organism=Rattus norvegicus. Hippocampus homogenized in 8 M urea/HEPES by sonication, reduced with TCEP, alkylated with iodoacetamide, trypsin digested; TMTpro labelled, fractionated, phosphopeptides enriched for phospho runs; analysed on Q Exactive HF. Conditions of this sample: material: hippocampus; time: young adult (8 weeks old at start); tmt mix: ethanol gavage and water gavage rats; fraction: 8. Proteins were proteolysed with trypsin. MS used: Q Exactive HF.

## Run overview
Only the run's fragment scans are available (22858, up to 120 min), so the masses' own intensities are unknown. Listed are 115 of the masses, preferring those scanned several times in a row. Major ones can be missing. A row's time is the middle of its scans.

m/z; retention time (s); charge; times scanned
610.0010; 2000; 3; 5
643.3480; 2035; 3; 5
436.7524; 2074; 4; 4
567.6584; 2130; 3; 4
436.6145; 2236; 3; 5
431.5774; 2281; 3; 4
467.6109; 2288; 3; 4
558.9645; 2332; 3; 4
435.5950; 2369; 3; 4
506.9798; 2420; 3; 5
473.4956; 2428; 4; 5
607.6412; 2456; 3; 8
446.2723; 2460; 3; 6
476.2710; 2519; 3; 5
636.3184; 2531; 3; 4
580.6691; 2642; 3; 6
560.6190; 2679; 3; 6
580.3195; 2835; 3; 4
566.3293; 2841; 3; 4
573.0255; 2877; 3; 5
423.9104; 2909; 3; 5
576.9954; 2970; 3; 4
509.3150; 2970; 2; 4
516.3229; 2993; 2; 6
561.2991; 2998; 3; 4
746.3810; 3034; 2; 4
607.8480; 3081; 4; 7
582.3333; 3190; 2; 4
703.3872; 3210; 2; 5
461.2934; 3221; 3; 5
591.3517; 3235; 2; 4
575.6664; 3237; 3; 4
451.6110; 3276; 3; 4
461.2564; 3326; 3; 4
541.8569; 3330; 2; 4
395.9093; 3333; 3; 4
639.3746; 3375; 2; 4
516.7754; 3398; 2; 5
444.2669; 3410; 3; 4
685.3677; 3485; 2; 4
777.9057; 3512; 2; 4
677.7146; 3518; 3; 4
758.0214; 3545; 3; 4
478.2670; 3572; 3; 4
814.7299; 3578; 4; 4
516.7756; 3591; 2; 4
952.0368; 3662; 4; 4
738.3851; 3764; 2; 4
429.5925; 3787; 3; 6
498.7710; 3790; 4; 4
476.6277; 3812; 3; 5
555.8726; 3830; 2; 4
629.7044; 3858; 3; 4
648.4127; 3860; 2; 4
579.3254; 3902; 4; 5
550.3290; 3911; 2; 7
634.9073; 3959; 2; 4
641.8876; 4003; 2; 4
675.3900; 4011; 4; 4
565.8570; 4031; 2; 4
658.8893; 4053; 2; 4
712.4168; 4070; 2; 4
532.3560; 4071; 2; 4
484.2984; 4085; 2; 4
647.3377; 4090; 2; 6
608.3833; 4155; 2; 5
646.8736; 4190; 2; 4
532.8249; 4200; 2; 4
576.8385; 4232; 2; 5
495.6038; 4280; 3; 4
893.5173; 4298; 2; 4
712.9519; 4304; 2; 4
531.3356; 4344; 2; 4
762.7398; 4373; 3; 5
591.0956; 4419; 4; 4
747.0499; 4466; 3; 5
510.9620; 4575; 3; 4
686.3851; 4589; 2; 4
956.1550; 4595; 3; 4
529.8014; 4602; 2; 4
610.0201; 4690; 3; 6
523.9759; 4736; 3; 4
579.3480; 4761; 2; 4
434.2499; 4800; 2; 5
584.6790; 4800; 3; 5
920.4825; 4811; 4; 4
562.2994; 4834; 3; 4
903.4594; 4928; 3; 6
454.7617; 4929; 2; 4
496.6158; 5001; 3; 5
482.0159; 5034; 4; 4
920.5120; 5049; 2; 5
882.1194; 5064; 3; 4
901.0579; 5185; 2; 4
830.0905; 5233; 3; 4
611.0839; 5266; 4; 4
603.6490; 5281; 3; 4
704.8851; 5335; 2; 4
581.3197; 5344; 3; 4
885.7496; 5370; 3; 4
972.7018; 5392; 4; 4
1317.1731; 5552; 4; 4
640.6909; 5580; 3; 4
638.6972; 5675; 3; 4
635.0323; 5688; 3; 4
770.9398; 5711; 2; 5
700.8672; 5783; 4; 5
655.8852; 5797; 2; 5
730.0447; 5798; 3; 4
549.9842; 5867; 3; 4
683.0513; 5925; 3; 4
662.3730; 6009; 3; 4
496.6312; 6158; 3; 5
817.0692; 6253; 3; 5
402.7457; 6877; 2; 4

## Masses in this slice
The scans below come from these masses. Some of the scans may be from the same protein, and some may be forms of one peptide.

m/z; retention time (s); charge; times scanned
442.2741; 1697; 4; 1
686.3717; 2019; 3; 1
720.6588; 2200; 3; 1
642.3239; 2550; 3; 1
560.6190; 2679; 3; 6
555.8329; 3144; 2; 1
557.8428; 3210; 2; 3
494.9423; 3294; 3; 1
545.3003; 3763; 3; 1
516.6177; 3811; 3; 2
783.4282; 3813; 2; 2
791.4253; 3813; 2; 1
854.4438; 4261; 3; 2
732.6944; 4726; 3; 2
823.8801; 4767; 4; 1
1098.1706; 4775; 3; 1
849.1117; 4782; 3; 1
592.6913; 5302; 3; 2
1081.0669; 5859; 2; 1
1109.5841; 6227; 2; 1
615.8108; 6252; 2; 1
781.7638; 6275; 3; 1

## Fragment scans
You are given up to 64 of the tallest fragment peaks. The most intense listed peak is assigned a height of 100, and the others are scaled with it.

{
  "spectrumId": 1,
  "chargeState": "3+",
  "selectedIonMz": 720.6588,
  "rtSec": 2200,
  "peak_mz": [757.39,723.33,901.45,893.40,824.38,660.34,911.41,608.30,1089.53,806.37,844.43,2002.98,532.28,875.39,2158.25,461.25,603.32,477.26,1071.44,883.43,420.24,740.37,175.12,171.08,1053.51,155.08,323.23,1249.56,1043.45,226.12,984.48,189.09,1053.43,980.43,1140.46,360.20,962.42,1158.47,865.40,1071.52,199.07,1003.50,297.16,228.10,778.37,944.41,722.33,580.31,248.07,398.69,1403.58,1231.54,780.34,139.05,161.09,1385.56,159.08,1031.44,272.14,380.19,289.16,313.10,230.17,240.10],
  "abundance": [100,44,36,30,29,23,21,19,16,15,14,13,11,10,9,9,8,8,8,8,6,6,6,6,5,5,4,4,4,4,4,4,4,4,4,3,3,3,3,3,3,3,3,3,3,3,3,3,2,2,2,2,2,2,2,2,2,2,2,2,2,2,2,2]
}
Fragment ions:
* 155.08 = internal PG
* 159.08 = internal TG
* 161.09 = internal TS-28
* 171.08 = internal TS-18
* 175.12 = y1
* 189.09 = internal TS
* 226.12 = internal PGA
* 248.07 = internal SC(+57.02)
* 272.14 = y2-17
* 289.16 = y2
* 297.16 = internal PGAA
* 360.20 = y3
* 420.24 = b1
* 461.25 = y4
* 477.26 = b2
* 532.28 = y5
* 580.31 = a3
* 603.32 = y6
* 608.30 = b3
* 660.34 = y7
* 723.33 = b4
* 740.37 = y8-17
* 757.39 = y8
* 806.37 = b5-18
* 824.38 = b5
* 844.43 = y9
* 883.43 = y10-18
* 893.40 = b6-18
* 901.45 = y10
* 911.41 = b6
* 984.48 = y11-18
* 1043.45 = a7
* 1053.43 = b7-18
* 1071.44 = b7
* 1071.52 = y12-18
* 1089.53 = y12
* 1140.46 = b8-18
* 1158.47 = b8
* 1231.54 = y13-18
* 1249.56 = y13
* 1385.56 = b11-18
* 1403.58 = b11
First choice: (+304.21)-DGMDTSC(+57.02)STGSPGAATANR
Conf.: very strong

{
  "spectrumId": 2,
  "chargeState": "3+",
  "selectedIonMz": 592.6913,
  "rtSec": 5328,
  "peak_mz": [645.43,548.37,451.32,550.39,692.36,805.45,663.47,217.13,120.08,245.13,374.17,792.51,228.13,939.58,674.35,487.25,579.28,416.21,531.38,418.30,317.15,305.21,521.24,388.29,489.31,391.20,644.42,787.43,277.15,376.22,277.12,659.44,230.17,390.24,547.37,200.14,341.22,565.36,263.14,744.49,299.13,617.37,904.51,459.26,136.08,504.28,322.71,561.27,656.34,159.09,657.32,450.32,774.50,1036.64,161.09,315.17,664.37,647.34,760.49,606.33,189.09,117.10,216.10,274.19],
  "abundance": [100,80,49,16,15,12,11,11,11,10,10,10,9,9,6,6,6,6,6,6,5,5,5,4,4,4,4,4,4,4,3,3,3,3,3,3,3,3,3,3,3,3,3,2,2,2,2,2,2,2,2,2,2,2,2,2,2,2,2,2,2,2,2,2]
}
Fragment ions:
* 136.08 = imm Y
* 161.09 = a2
* 189.09 = b2
* 200.14 = internal QV-28
* 216.10 = internal SQ
* 228.13 = internal QV
* 263.14 = internal VY
* 277.15 = internal YL
* 299.13 = b3-18
* 305.21 = whole tag
* 315.17 = internal SQV
* 317.15 = b3
* 341.22 = internal IVQ
* 376.22 = internal VYL
* 390.24 = internal YLI
* 391.20 = internal QVY
* 416.21 = b4
* 451.32 = y1
* 489.31 = internal VYLI
* 504.28 = internal QVYL
* 548.37 = y2
* 561.27 = b5-18
* 579.28 = b5
* 645.43 = y3
* 664.37 = a6
* 674.35 = b6-18
* 692.36 = b6
* 744.49 = y4
* 787.43 = b7-18
* 805.45 = b7
* 904.51 = b8
First choice: TSQVYLIVQVPPK(+304.21)
Conf.: very strong

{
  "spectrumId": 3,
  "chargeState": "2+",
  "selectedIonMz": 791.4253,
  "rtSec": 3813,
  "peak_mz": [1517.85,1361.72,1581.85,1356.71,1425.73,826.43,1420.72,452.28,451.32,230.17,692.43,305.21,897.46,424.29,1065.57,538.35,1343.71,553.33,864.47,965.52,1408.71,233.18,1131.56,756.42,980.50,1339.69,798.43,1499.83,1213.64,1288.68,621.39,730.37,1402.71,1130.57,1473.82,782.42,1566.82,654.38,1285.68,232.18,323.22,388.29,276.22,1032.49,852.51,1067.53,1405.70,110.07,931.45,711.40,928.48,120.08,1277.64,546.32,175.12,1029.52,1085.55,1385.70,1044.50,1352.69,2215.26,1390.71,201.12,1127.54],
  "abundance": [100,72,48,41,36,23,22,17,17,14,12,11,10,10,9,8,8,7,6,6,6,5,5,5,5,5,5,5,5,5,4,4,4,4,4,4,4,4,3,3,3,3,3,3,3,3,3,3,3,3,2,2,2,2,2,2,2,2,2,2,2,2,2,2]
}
Fragment ions:
* 120.08 = imm F
* 305.21 = whole tag
* 424.29 = a1
* 451.32 = y1
* 452.28 = b1
* 538.35 = y2
* 553.33 = b2
* 621.39 = y3-64
* 654.38 = b3
* 692.43 = y4-64
* 711.40 = b4
* 756.42 = y4
* 782.42 = precursor-18(2+)
* 798.43 = a5
* 826.43 = b5
* 864.47 = y6-64
* 897.46 = b6
* 928.48 = y6
* 965.52 = y7-64
* 980.50 = b7-64
* 1029.52 = y7
* 1044.50 = b7
* 1067.53 = b8-64
* 1130.57 = y8
* 1581.85 = precursor
First choice: (+304.21)-FTTGDAM(+15.99)SK(+304.21)
Conf.: very strong
Likely interfering peptide: (+304.21)-FYDSNTVK(+304.21)/2 at m/z 791.44, with b3 730.37, y5 852.51, b5 931.45, b6 1032.49, b7 1131.56

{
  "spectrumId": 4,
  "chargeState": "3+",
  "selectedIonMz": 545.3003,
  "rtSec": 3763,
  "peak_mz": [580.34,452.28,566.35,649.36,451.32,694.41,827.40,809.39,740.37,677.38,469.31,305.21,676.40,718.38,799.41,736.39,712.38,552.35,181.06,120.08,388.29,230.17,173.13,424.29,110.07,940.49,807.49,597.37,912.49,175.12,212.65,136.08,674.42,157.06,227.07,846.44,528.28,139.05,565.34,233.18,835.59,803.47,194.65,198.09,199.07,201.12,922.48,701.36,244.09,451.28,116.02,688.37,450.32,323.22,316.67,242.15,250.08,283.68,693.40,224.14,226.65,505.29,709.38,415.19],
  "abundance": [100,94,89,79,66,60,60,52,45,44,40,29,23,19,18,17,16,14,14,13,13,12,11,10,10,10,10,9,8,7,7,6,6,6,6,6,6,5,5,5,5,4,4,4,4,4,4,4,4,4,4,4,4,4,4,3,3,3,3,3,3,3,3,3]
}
Fragment ions:
* 120.08 = imm F
* 173.13 = internal SL-28
* 201.12 = internal SL
* 242.15 = internal LQ
* 244.09 = internal QN(+0.98)
* 283.68 = y2(2+)
* 305.21 = whole tag
* 424.29 = a1
* 451.32 = y1
* 452.28 = b1
* 552.35 = a2
* 566.35 = y2
* 580.34 = b2
* 676.40 = y3-18
* 677.38 = y3-17
* 694.41 = y3
* 712.38 = a3
* 740.37 = b3
* 799.41 = a4
* 807.49 = y4
* 809.39 = b4-18
* 827.40 = b4
* 912.49 = a5
* 922.48 = b5-18
* 940.49 = b5
First choice: (+304.21)-FQC(+57.02)SLQN(+0.98)K(+304.21)
Conf.: very strong

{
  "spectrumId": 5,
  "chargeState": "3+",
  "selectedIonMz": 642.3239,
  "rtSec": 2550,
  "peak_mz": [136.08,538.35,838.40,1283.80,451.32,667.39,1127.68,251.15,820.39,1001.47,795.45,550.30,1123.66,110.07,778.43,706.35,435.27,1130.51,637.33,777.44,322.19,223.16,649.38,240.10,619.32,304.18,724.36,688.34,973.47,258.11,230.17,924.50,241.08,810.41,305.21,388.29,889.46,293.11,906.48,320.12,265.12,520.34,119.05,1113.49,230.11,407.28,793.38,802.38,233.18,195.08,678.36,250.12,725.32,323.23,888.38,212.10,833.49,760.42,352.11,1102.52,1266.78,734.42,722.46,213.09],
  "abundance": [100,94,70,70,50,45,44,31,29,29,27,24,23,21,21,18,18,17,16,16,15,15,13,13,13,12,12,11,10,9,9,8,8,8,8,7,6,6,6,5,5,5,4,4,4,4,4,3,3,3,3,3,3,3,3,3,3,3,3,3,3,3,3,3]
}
Fragment ions:
* 110.07 = imm H
* 136.08 = imm Y
* 223.16 = a2
* 230.11 = internal EQ-28
* 240.10 = internal EQ-18
* 251.15 = b2
* 258.11 = internal EQ
* 265.12 = internal YE-28
* 293.11 = internal YE
* 304.18 = b3-18
* 305.21 = whole tag
* 322.19 = b3
* 407.28 = a4
* 435.27 = b4
* 451.32 = y1
* 520.34 = y2-18
* 538.35 = y2
* 550.30 = b5
* 619.32 = b6-18
* 637.33 = b6
* 649.38 = y3-18
* 667.39 = y3
* 688.34 = y9(2+)
* 706.35 = b7-18
* 724.36 = b7
* 777.44 = y4-18
* 778.43 = y4-17
* 793.38 = y11-18(2+)
* 795.45 = y4
* 810.41 = a8
* 820.39 = b8-18
* 838.40 = b8
* 906.48 = y5-18
* 924.50 = y5
* 973.47 = a9
* 1001.47 = b9
* 1102.52 = a10
* 1113.49 = b10-17
* 1130.51 = b10
First choice: HLAIDSSNYEQESK(+304.21)
Conf.: very strong

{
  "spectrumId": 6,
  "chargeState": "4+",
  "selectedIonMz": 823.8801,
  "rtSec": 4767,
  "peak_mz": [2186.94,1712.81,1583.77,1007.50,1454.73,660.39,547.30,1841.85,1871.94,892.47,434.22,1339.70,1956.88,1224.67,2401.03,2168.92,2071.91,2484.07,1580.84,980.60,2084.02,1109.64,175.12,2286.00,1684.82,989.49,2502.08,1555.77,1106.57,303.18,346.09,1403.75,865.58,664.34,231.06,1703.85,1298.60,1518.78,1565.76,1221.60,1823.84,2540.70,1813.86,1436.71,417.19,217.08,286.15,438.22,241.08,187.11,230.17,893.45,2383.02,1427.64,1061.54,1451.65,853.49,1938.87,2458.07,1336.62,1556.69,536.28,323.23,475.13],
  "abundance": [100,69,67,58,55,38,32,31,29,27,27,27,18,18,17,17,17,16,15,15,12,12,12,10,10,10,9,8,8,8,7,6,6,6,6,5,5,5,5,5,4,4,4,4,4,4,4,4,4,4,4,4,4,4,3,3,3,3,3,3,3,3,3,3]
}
Fragment ions:
* 175.12 = y1
* 217.08 = internal DT
* 231.06 = internal DD
* 286.15 = y2-17
* 303.18 = y2
* 346.09 = internal DDD
* 417.19 = y3-17
* 434.22 = y3
* 475.13 = internal DEDD
* 547.30 = y4
* 660.39 = y5
* 865.58 = b2
* 892.47 = y7
* 980.60 = b3
* 989.49 = y8-18
* 1007.50 = y8
* 1106.57 = y9
* 1109.64 = b4
* 1221.60 = y10
* 1224.67 = b5
* 1336.62 = y11
* 1339.70 = b6
* 1436.71 = b7-18
* 1451.65 = y12
* 1454.73 = b7
* 1555.77 = a8
* 1565.76 = b8-18
* 1583.77 = b8
* 1684.82 = a9
* 1712.81 = b9
* 1813.86 = a10
* 1823.84 = b10-18
* 1841.85 = b10
* 1938.87 = b11-18
* 1956.88 = b11
* 2071.91 = b12
* 2168.92 = b13-18
* 2186.94 = b13
* 2286.00 = b14
* 2383.02 = b15-18
* 2401.03 = b15
* 2484.07 = b16-18
* 2502.08 = b16
First choice: (+304.21)-QK(+304.21)DEDDDEEEDDDVDTMLIMQR
Conf.: very strong

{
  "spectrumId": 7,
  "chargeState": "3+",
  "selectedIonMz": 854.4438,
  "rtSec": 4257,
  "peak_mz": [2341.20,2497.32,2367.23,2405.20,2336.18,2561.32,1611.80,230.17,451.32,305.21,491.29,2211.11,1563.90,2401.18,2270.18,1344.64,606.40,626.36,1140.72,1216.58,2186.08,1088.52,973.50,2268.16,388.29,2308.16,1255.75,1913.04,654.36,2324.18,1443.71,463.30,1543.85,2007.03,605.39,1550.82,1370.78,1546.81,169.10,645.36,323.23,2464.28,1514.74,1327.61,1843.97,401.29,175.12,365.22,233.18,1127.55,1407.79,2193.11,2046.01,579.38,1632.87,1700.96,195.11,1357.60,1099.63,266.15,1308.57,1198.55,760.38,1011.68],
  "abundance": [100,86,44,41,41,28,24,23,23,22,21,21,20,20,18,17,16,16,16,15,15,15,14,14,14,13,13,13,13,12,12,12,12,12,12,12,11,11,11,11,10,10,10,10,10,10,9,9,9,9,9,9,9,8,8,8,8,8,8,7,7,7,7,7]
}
Fragment ions:
* 305.21 = whole tag
* 451.32 = y1
* 463.30 = a1
* 491.29 = b1
* 579.38 = y2
* 626.36 = a2
* 654.36 = b2
* 1011.68 = y3
* 1127.55 = b6-64
* 1140.72 = y4
* 1255.75 = y5
* 1357.60 = b8-64
* 1370.78 = y6
* 1632.87 = y8
* 1843.97 = y10-64
* 2007.03 = y11-64
* 2561.32 = precursor
First choice: (+304.21)-WYM(+15.99)QFDDDEK(+304.21)QK(+304.21)
Conf.: strong

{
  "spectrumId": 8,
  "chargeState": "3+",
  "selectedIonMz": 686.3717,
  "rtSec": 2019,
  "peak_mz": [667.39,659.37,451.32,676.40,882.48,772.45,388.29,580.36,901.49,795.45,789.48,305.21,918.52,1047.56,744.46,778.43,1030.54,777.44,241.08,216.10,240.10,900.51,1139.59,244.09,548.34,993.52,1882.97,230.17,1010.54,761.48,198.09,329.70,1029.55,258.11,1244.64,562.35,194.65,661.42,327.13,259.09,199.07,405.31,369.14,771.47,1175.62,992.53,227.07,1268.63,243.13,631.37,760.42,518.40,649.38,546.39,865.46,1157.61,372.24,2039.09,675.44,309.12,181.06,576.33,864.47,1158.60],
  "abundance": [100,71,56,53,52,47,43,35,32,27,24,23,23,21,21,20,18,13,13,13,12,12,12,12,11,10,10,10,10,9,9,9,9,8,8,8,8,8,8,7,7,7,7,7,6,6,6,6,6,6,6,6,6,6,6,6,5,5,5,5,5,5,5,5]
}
Fragment ions:
* 216.10 = a2
* 227.07 = b2-17
* 240.10 = internal EQ-18
* 241.08 = internal EE-18
* 243.13 = internal IE
* 244.09 = b2
* 258.11 = internal EQ
* 259.09 = internal EE
* 305.21 = whole tag
* 329.70 = b3-18(2+)
* 451.32 = y1
* 518.40 = internal K(+304.21)I-28
* 546.39 = internal K(+304.21)I
* 548.34 = internal DK(+304.21)
* 562.35 = y2-18
* 580.36 = y2
* 649.38 = y3-18
* 659.37 = b3-17
* 661.42 = internal DK(+304.21)I
* 667.39 = y3
* 675.44 = internal K(+304.21)IE
* 676.40 = b3
* 761.48 = a4
* 771.47 = b4-18
* 772.45 = b4-17
* 777.44 = y4-18
* 778.43 = y4-17
* 789.48 = b4
* 795.45 = y4
* 864.47 = y5-18
* 865.46 = y5-17
* 882.48 = y5
* 900.51 = b5-18
* 901.49 = b5-17
* 918.52 = b5
* 992.53 = y6-18
* 993.52 = y6-17
* 1010.54 = y6
* 1029.55 = b6-18
* 1030.54 = b6-17
* 1047.56 = b6
* 1139.59 = y7
* 1157.61 = b7-18
* 1158.60 = b7-17
* 1175.62 = b7
* 1244.64 = b8-18
* 1268.63 = y8
First choice: QDK(+304.21)IEEQSQSEK(+304.21)
Conf.: very strong

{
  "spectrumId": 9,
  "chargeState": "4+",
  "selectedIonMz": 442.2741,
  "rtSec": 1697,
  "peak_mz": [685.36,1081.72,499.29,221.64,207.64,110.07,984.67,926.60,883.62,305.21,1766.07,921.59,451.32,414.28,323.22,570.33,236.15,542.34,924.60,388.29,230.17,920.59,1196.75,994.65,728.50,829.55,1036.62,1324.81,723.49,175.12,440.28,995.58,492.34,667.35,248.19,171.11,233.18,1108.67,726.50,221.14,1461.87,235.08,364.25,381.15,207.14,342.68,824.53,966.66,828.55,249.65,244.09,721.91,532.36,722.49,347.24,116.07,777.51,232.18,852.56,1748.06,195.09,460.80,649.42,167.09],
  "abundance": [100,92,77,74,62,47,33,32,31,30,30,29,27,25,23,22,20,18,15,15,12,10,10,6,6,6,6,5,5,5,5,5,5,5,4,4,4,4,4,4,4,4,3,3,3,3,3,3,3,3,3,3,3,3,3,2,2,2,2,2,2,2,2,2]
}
Fragment ions:
* 110.07 = imm H
* 221.64 = b1(2+)
* 244.09 = internal GAD
* 305.21 = whole tag
* 414.28 = a1
* 451.32 = y1
* 499.29 = b2
* 532.36 = y4-18(2+)
* 542.34 = a3
* 570.33 = b3
* 667.35 = b4-18
* 685.36 = b4
* 883.62 = y2
* 966.66 = y3-18
* 984.67 = y3
* 1081.72 = y4
* 1196.75 = y5
* 1324.81 = y7
* 1766.07 = precursor
First choice: (+304.21)-HGADPTK(+304.21)K(+304.21)
Conf.: very strong

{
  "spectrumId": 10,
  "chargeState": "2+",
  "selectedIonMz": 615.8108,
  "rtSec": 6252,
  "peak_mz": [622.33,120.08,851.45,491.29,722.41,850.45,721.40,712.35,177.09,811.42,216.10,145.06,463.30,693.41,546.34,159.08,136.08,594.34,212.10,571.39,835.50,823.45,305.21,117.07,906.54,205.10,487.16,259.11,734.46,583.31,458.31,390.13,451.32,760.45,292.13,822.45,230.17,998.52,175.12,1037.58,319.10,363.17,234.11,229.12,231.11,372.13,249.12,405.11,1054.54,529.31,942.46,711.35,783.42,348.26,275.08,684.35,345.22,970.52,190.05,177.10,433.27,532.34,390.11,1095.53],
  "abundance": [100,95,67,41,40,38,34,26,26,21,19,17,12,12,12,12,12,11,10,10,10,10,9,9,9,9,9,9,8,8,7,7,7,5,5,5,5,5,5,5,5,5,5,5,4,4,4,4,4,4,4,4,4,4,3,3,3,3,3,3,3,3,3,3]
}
Fragment ions:
* 117.07 = internal GS-28
* 120.08 = imm F
* 145.06 = internal GS
* 159.08 = y2-18
* 177.09 = y2
* 177.10 = internal FG-28
* 205.10 = internal FG
* 216.10 = y3-18
* 229.12 = internal VE
* 234.11 = y3
* 292.13 = internal FGS
* 305.21 = whole tag
* 363.17 = y4-18
* 463.30 = a1
* 491.29 = b1
* 594.34 = a2
* 622.33 = b2
* 693.41 = a3
* 721.40 = b3
* 822.45 = a4
* 850.45 = b4
* 1054.54 = b6
First choice: (+304.21)-WMVEFGSA
Conf.: very strong

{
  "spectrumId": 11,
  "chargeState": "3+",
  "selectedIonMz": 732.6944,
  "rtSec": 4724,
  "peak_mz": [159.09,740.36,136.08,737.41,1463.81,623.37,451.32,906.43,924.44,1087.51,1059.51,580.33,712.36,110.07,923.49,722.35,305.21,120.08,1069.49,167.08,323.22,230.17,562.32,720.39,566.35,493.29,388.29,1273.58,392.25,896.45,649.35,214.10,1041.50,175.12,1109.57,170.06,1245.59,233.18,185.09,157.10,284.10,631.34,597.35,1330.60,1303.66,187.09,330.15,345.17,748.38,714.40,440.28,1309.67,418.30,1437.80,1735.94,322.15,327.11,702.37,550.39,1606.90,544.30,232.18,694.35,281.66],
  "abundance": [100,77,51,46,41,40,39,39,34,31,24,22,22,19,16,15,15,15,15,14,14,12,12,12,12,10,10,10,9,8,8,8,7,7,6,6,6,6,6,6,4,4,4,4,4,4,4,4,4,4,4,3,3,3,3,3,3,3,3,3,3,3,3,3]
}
Fragment ions:
* 136.08 = imm Y
* 157.10 = internal PS-28
* 159.09 = imm W
* 167.08 = internal PS-18
* 185.09 = internal PS
* 305.21 = whole tag
* 392.25 = b1
* 451.32 = y1
* 493.29 = b2
* 562.32 = b3-18
* 566.35 = y2
* 580.33 = b3
* 623.37 = y3
* 712.36 = a4
* 720.39 = y4-17
* 722.35 = b4-18
* 737.41 = y4
* 740.36 = b4
* 896.45 = a6
* 906.43 = b6-18
* 923.49 = y5
* 924.44 = b6
* 1059.51 = a7
* 1069.49 = b7-18
* 1087.51 = b7
* 1109.57 = y6
* 1245.59 = a8
* 1273.58 = b8
First choice: (+304.21)-STSC(+57.02)PSYWWNGDK(+304.21)
Conf.: very strong

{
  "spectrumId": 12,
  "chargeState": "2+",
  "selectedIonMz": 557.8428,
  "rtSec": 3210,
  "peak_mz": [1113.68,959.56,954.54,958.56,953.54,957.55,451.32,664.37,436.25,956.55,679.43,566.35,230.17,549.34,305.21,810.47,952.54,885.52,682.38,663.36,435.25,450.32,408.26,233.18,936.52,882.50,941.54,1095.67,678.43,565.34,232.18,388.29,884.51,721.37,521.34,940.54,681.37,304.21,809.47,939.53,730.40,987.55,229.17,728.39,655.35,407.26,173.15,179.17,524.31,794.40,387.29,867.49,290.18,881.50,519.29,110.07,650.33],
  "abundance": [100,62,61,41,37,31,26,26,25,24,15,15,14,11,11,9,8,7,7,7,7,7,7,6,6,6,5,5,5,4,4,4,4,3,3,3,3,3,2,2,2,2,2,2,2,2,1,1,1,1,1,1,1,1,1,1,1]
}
Fragment ions: none
First choice: unidentified

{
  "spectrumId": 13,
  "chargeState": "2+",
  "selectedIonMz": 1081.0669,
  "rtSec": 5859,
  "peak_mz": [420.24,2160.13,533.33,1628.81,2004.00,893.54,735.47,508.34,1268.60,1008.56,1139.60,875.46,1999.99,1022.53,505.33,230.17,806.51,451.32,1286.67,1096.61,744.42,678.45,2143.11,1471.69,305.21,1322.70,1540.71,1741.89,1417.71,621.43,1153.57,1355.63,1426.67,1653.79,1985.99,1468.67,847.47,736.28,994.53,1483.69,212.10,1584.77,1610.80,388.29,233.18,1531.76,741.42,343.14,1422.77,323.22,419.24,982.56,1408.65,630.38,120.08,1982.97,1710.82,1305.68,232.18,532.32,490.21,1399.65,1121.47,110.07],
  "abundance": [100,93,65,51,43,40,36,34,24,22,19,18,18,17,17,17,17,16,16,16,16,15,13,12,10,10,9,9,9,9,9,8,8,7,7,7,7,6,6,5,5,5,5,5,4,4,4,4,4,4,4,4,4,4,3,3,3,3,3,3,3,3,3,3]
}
Fragment ions:
* 120.08 = imm F
* 212.10 = internal PN
* 305.21 = whole tag
* 343.14 = internal PNM
* 420.24 = b1
* 451.32 = y1
* 490.21 = internal PNMF
* 505.33 = a2
* 508.34 = y2
* 533.33 = b2
* 621.43 = y3
* 630.38 = b3
* 678.45 = y4
* 735.47 = y5
* 736.28 = internal PNMFMD
* 744.42 = b4
* 806.51 = y6
* 847.47 = a5
* 875.46 = b5
* 893.54 = y7
* 994.53 = a6
* 1008.56 = y8
* 1022.53 = b6
* 1139.60 = y9
* 1153.57 = b7
* 1268.60 = b8
* 1286.67 = y10
* 1355.63 = b9
* 1408.65 = b10-18
* 1417.71 = y11
* 1426.67 = b10
* 1483.69 = b11
* 1531.76 = y12
* 1540.71 = b12
* 1610.80 = y13-18
* 1628.81 = y13
* 1653.79 = b13
* 1710.82 = b14
* 1741.89 = y14
First choice: (+304.21)-DIPNMFMDSAGGLGK(+304.21)
Conf.: very strong

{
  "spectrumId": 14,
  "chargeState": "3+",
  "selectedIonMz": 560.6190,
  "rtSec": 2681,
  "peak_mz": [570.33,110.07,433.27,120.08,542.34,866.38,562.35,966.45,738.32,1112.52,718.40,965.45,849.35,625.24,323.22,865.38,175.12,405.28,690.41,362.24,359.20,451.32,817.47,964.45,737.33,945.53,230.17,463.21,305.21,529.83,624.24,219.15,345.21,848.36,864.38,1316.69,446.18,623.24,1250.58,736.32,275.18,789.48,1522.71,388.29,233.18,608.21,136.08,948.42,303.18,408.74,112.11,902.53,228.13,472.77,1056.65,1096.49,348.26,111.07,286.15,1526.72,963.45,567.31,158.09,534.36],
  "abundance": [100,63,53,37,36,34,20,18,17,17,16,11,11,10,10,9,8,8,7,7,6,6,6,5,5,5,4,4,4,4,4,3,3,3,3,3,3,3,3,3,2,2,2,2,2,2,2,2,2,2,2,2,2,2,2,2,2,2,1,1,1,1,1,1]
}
Fragment ions:
* 110.07 = imm H
* 120.08 = imm F
* 158.09 = y1-17
* 175.12 = y1
* 228.13 = internal VQ
* 286.15 = y2-17
* 303.18 = y2
* 305.21 = whole tag
* 359.20 = b4(2+)
* 362.24 = b1
* 405.28 = a2
* 408.74 = b5(2+)
* 433.27 = b2
* 446.18 = y3-17
* 463.21 = y3
* 472.77 = b6(2+)
* 542.34 = a3
* 570.33 = b3
* 623.24 = y4
* 736.32 = y5
* 864.38 = y6
* 963.45 = y7
First choice: (+304.21)-GAHFVQLC(+57.02)C(+57.02)QR
Conf.: very strong

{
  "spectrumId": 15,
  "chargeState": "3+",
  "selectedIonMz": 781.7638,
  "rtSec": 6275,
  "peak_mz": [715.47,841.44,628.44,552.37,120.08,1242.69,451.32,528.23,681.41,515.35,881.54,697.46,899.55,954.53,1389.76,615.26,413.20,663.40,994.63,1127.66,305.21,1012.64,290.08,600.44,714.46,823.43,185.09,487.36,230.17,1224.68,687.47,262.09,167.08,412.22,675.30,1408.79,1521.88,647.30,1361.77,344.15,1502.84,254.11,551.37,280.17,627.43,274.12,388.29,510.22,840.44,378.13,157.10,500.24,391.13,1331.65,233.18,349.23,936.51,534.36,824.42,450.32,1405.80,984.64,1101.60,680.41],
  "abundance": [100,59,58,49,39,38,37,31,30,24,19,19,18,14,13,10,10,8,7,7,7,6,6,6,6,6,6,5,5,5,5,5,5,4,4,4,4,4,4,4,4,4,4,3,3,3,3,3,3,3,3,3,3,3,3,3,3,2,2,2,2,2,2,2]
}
Fragment ions:
* 120.08 = imm F
* 157.10 = internal SP-28
* 167.08 = internal SP-18
* 185.09 = internal SP
* 262.09 = internal C(+57.02)E-28
* 274.12 = internal LC(+57.02)
* 290.08 = internal C(+57.02)E
* 305.21 = whole tag
* 344.15 = internal IDD
* 378.13 = internal DDF
* 391.13 = internal C(+57.02)ET
* 412.22 = y4-18(2+)
* 413.20 = internal PSID
* 451.32 = y1
* 487.36 = a2
* 515.35 = b2
* 528.23 = internal PSIDD
* 534.36 = y2-18
* 552.37 = y2
* 600.44 = a3
* 628.44 = b3
* 663.40 = y3-18
* 675.30 = internal PSIDDF
* 681.41 = y3
* 687.47 = a4
* 697.46 = b4-18
* 715.47 = b4
* 823.43 = y4-18
* 824.42 = y4-17
* 841.44 = y4
* 881.54 = b6-18
* 899.55 = b6
* 936.51 = y5-18
* 954.53 = y5
* 984.64 = a7
* 994.63 = b7-18
* 1012.64 = b7
* 1101.60 = y6
* 1127.66 = b8
* 1224.68 = b9-18
* 1242.69 = b9
* 1331.65 = y8
* 1361.77 = a10
* 1389.76 = b10
* 1502.84 = b11
First choice: (+304.21)-PLLSPSIDDFLC(+57.02)ETK(+304.21)
Conf.: very strong

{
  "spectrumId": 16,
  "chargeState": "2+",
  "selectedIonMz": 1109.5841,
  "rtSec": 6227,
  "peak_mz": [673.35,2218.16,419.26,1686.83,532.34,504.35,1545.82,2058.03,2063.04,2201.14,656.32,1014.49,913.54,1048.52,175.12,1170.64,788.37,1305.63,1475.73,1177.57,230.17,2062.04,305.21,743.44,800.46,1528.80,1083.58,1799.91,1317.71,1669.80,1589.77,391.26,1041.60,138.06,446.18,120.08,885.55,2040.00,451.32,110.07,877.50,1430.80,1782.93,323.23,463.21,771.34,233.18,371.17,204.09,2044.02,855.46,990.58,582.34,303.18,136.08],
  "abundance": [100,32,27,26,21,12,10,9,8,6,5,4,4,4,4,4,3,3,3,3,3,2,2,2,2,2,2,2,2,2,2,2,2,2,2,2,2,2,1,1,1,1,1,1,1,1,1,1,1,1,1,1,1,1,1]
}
Fragment ions:
* 120.08 = imm F
* 175.12 = y1
* 303.18 = y2
* 305.21 = whole tag
* 371.17 = internal PLC(+57.02)
* 391.26 = a1
* 419.26 = b1
* 446.18 = y3-17
* 463.21 = y3
* 504.35 = a2
* 532.34 = b2
* 656.32 = y5-17
* 673.35 = y5
* 743.44 = b4
* 771.34 = y6-17
* 788.37 = y6
* 800.46 = b5
* 885.55 = a6
* 913.54 = b6
* 1041.60 = b7
* 1048.52 = y8
* 1170.64 = b8
* 1177.57 = y9
* 1305.63 = y10
* 1317.71 = b9
* 1430.80 = b10
* 1475.73 = y12
* 1528.80 = b11-17
* 1545.82 = b11
* 1589.77 = y13
* 1669.80 = y14-17
* 1686.83 = y14
* 1799.91 = y15
* 2218.16 = precursor
First choice: (+304.21)-NIPNGLQEFLDPLC(+57.02)QR
Conf.: very strong

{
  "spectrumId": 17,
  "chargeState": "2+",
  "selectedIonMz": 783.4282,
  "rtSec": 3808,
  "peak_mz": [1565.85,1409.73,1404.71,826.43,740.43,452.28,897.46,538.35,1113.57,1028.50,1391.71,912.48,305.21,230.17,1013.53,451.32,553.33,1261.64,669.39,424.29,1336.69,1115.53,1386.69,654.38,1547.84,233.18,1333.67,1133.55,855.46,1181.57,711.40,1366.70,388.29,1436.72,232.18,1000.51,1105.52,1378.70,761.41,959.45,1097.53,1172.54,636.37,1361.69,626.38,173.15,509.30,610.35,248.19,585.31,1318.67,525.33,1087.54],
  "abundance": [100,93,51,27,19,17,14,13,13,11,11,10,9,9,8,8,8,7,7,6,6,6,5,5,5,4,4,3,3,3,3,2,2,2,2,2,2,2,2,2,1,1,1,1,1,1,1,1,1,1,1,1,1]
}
Relative to scan 3, the neutral mass is about 15.99 Da lighter. Recurring here: that scan's b1, b2, b3, b4, b5, b6, y1 and y2. Moved by the same mass: scan 3's b7 to 1028.50, y4 to 740.43, y6 to 912.48, y7 to 1013.53.
Fragment ions:
* 305.21 = whole tag
* 424.29 = a1
* 451.32 = y1
* 452.28 = b1
* 525.33 = a2
* 538.35 = y2
* 553.33 = b2
* 626.38 = a3
* 636.37 = b3-18
* 654.38 = b3
* 669.39 = y3
* 711.40 = b4
* 740.43 = y4
* 826.43 = b5
* 855.46 = y5
* 897.46 = b6
* 912.48 = y6
* 1000.51 = a7
* 1013.53 = y7
* 1028.50 = b7
* 1087.54 = a8
* 1097.53 = b8-18
* 1115.53 = b8
* 1565.85 = precursor
First choice: (+304.21)-FTTGDAMSK(+304.21)
Conf.: very strong

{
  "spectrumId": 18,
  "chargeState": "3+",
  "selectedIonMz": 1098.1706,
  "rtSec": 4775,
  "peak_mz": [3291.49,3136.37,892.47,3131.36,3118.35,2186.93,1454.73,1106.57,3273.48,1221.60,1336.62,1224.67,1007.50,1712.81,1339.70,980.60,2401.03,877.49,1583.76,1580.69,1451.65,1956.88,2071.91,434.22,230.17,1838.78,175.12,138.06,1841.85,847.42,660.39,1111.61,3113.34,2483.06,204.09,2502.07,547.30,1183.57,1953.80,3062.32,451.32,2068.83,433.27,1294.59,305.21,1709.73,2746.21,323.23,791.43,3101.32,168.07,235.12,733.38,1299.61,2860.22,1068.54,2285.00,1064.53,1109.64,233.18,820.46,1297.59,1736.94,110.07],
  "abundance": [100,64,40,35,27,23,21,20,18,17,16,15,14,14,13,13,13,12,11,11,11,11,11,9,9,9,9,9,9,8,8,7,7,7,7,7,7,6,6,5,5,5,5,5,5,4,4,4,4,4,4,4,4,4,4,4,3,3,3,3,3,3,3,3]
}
Same neutral mass as scan 6, at another charge and at about the same time. Shared peaks include that scan's y4, y5, y7, y8, y9, y10, y11 and y12.
Fragment ions:
* 175.12 = y1
* 305.21 = whole tag
* 433.27 = b1
* 434.22 = y3
* 547.30 = y4
* 660.39 = y5
* 791.43 = y6
* 892.47 = y7
* 980.60 = b3
* 1007.50 = y8
* 1106.57 = y9
* 1109.64 = b4
* 1221.60 = y10
* 1224.67 = b5
* 1336.62 = y11
* 1339.70 = b6
* 1451.65 = y12
* 1454.73 = b7
* 1580.69 = y13
* 1583.76 = b8
* 1709.73 = y14
* 1712.81 = b9
* 1838.78 = y15
* 1841.85 = b10
* 1953.80 = y16
* 1956.88 = b11
* 2068.83 = y17
* 2071.91 = b12
* 2186.93 = b13
* 2401.03 = b15
* 2502.07 = b16
* 2746.21 = b18
* 2860.22 = y21
First choice: (+304.21)-QK(+304.21)DEDDDEEEDDDVDTMLIMQR
Conf.: very strong

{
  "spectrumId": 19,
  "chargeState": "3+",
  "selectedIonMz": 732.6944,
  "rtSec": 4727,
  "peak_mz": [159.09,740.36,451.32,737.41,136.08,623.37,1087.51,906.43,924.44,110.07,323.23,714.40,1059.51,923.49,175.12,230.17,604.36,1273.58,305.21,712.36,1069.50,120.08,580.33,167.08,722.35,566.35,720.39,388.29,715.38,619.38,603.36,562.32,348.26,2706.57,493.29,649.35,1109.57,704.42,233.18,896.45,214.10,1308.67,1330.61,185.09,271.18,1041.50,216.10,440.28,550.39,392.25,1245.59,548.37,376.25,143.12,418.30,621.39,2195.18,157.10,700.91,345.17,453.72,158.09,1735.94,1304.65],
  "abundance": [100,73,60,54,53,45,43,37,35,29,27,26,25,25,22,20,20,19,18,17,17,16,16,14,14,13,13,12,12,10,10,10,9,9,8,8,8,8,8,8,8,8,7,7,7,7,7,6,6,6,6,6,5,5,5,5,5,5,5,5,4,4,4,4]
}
Same precursor as scan 11 and at about the same time. Shared peaks include that scan's b7, b8, y1, y2, y3, y4, y5 and y6.
Fragment ions:
* 136.08 = imm Y
* 157.10 = internal PS-28
* 159.09 = imm W
* 167.08 = internal PS-18
* 185.09 = internal PS
* 305.21 = whole tag
* 392.25 = b1
* 451.32 = y1
* 493.29 = b2
* 562.32 = b3-18
* 566.35 = y2
* 580.33 = b3
* 623.37 = y3
* 712.36 = a4
* 720.39 = y4-17
* 722.35 = b4-18
* 737.41 = y4
* 740.36 = b4
* 896.45 = a6
* 906.43 = b6-18
* 923.49 = y5
* 924.44 = b6
* 1059.51 = a7
* 1069.50 = b7-18
* 1087.51 = b7
* 1109.57 = y6
* 1245.59 = a8
* 1273.58 = b8
First choice: (+304.21)-STSC(+57.02)PSYWWNGDK(+304.21)
Conf.: very strong

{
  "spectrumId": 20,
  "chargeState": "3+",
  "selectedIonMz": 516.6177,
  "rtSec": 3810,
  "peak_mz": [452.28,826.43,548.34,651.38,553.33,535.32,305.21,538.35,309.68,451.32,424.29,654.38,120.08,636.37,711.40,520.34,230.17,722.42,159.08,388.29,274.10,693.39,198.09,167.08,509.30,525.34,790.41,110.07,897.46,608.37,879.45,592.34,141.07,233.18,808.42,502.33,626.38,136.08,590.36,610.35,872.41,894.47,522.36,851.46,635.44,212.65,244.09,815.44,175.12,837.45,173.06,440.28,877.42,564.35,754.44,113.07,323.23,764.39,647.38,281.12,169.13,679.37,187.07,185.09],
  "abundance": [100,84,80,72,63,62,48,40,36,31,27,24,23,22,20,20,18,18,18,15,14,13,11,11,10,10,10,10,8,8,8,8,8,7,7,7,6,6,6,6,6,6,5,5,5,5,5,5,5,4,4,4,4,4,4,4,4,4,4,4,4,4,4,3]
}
Against scan 17, the neutral mass is about 18.01 Da lighter. The peaks in common include scan 17's b1, b2, b3, b4, b5, b6 and y1. Moved by the same mass: that scan's y2 to 520.34, y3 to 651.38, y4 to 722.42, y5 to 837.45, y6 to 894.47.
Fragment ions:
* 120.08 = imm F
* 141.07 = internal TG-18
* 159.08 = internal TG
* 173.06 = internal GD
* 187.07 = internal DA
* 244.09 = internal GDA
* 274.10 = internal TGD
* 305.21 = whole tag
* 424.29 = a1
* 451.32 = y1
* 452.28 = b1
* 502.33 = y2-18
* 520.34 = y2
* 525.34 = a2
* 535.32 = b2-18
* 553.33 = b2
* 626.38 = a3
* 636.37 = b3-18
* 651.38 = y3
* 654.38 = b3
* 693.39 = b4-18
* 711.40 = b4
* 722.42 = y4
* 808.42 = b5-18
* 826.43 = b5
* 837.45 = y5
* 879.45 = b6-18
* 894.47 = y6
* 897.46 = b6
First choice: (+304.21)-FTTGDAMS(-18.01)K(+304.21)
Conf.: strong

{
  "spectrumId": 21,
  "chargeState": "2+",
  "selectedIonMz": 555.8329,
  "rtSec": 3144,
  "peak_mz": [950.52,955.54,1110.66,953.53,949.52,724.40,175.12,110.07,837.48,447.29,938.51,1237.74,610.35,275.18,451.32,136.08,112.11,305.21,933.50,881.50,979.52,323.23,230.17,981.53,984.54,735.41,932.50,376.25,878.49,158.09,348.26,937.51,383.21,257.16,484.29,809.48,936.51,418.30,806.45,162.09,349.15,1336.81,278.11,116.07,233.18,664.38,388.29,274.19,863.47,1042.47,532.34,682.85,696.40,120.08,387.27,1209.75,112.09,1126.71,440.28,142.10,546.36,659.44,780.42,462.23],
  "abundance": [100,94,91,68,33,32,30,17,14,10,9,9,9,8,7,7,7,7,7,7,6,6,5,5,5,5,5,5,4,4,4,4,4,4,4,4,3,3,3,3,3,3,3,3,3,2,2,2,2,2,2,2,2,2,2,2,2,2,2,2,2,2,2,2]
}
Fragment ions:
* 112.09 = imm R-17
* 136.08 = imm Y
* 158.09 = y1-17
* 175.12 = y1
* 257.16 = y2-17
* 274.19 = y2
* 305.21 = whole tag
* 348.26 = a1
* 376.25 = b1
* 387.27 = y3
* 447.29 = b2
* 484.29 = y4-17
* 610.35 = b3
* 664.38 = y5
* 696.40 = a4
* 724.40 = b4
* 735.41 = y6
* 809.48 = a5
* 837.48 = b5
* 1110.66 = precursor
First choice: (+304.21)-AAYNLVR
Conf.: very strong

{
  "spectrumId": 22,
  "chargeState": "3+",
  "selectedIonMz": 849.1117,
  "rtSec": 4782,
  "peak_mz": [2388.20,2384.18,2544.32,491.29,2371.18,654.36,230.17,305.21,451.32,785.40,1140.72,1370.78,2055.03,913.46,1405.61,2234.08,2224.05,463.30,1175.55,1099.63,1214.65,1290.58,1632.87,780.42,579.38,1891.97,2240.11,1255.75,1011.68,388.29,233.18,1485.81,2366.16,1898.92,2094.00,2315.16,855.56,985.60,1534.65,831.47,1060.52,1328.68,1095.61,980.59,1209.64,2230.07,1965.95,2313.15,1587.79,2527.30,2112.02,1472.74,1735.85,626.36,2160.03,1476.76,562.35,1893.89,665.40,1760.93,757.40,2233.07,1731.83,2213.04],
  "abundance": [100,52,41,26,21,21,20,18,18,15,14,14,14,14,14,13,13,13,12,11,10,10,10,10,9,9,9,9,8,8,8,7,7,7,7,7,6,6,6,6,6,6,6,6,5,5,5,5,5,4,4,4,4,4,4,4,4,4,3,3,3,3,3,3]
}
Against scan 7, this peptide measures about 16.00 Da lighter. Recurring here: that scan's b2, y1, y2, y3, y4, y5, y6 and y8.
Fragment ions:
* 305.21 = whole tag
* 451.32 = y1
* 463.30 = a1
* 491.29 = b1
* 562.35 = y2-17
* 579.38 = y2
* 626.36 = a2
* 654.36 = b2
* 757.40 = a3
* 785.40 = b3
* 913.46 = b4
* 1011.68 = y3
* 1060.52 = b5
* 1140.72 = y4
* 1175.55 = b6
* 1255.75 = y5
* 1290.58 = b7
* 1370.78 = y6
* 1405.61 = b8
* 1485.81 = y7
* 1534.65 = b9
* 1632.87 = y8
* 1760.93 = y9
* 1891.97 = y10
* 2055.03 = y11
First choice: (+304.21)-WYMQFDDDEK(+304.21)QK(+304.21)
Conf.: very strong

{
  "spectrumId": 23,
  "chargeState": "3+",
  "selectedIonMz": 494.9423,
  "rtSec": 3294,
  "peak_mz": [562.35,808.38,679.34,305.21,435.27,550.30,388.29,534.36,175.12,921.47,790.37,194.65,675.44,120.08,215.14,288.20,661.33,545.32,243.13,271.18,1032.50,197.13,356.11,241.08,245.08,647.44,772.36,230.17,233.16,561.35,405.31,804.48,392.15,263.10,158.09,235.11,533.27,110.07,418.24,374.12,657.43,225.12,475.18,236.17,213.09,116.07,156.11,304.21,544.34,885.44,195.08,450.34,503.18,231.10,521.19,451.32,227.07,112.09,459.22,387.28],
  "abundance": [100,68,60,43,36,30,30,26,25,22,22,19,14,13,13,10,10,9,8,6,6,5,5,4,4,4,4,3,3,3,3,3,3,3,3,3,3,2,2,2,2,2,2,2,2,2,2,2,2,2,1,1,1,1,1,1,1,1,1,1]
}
Fragment ions:
* 112.09 = imm R-17
* 120.08 = imm F
* 158.09 = y1-17
* 175.12 = y1
* 215.14 = internal EL-28
* 225.12 = internal EL-18
* 227.07 = internal ED-18
* 235.11 = internal DF-28
* 243.13 = internal EL
* 245.08 = internal ED
* 263.10 = internal DF
* 271.18 = y2-17
* 288.20 = y2
* 305.21 = whole tag
* 356.11 = internal EED-18
* 374.12 = internal EED
* 392.15 = internal EDF
* 405.31 = a1
* 418.24 = y3-17
* 435.27 = y3
* 521.19 = internal EEDF
* 533.27 = y4-17
* 534.36 = a2
* 544.34 = b2-18
* 545.32 = b2-17
* 550.30 = y4
* 562.35 = b2
* 647.44 = a3
* 657.43 = b3-18
* 661.33 = y5-18
* 675.44 = b3
* 679.34 = y5
* 790.37 = y6-18
* 804.48 = b4
* 808.38 = y6
* 921.47 = y7
* 1032.50 = y8-18
First choice: K(+304.21)ELEEDFIR
Conf.: strong

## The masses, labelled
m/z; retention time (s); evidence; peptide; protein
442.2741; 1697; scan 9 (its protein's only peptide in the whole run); (+304.21)-HGADPTK(+304.21)K(+304.21); Tnks (rests on one peptide)
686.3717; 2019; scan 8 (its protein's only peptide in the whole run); QDK(+304.21)IEEQSQSEK(+304.21); Cert1 (rests on one peptide)
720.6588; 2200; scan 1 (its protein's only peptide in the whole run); (+304.21)-DGMDTSC(+57.02)STGSPGAATANR; S1pr5 (rests on one peptide)
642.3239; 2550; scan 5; HLAIDSSNYEQESK(+304.21); Grm3
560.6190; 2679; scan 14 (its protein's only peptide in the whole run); (+304.21)-GAHFVQLC(+57.02)C(+57.02)QR; Mccc2 (rests on one peptide)
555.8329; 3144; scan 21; (+304.21)-AAYNLVR; Cotl1
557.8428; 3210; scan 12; unknown; -
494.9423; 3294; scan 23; K(+304.21)ELEEDFIR; Cotl1
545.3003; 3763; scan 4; (+304.21)-FQC(+57.02)SLQN(+0.98)K(+304.21); Grm3
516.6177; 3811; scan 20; (+304.21)-FTTGDAMS(-18.01)K(+304.21); Cotl1
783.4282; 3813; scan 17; (+304.21)-FTTGDAMSK(+304.21); Cotl1
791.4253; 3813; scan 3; (+304.21)-FTTGDAM(+15.99)SK(+304.21); Cotl1
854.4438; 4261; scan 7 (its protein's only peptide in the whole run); (+304.21)-WYM(+15.99)QFDDDEK(+304.21)QK(+304.21); Ap2s1 (rests on one peptide)
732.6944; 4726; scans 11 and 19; (+304.21)-STSC(+57.02)PSYWWNGDK(+304.21); Sdhb
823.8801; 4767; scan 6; (+304.21)-QK(+304.21)DEDDDEEEDDDVDTMLIMQR; Afdn
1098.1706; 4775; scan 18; (+304.21)-QK(+304.21)DEDDDEEEDDDVDTMLIMQR; Afdn
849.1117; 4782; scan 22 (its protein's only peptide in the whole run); (+304.21)-WYMQFDDDEK(+304.21)QK(+304.21); Ap2s1 (rests on one peptide)
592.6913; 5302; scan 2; TSQVYLIVQVPPK(+304.21); Lsamp
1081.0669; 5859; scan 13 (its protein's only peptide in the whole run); (+304.21)-DIPNMFMDSAGGLGK(+304.21); Erlin2 (rests on one peptide)
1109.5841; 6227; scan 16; (+304.21)-NIPNGLQEFLDPLC(+57.02)QR; Afdn
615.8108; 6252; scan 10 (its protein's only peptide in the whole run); (+304.21)-WMVEFGSA; Katnal1 (rests on one peptide)
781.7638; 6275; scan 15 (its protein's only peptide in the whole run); (+304.21)-PLLSPSIDDFLC(+57.02)ETK(+304.21); Pex5l (rests on one peptide)

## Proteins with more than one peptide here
- Scans 3, 17, 20, 21 and 23: 3 peptides of Coactosin-like protein (Cotl1, B0BNA5). These scans cover residues 12-18, 64-72 and 118-126 of its 142 residues.
- Scans 4 and 5: 2 peptides of Metabotropic glutamate receptor 3 (Grm3, P31422). These scans cover residues 359-366 and 376-389 of its 879 residues.
- Scans 6, 16 and 18: 2 peptides of Afadin (Afdn, O35889). These scans cover residues 954-969 and 1580-1601 of its 1829 residues.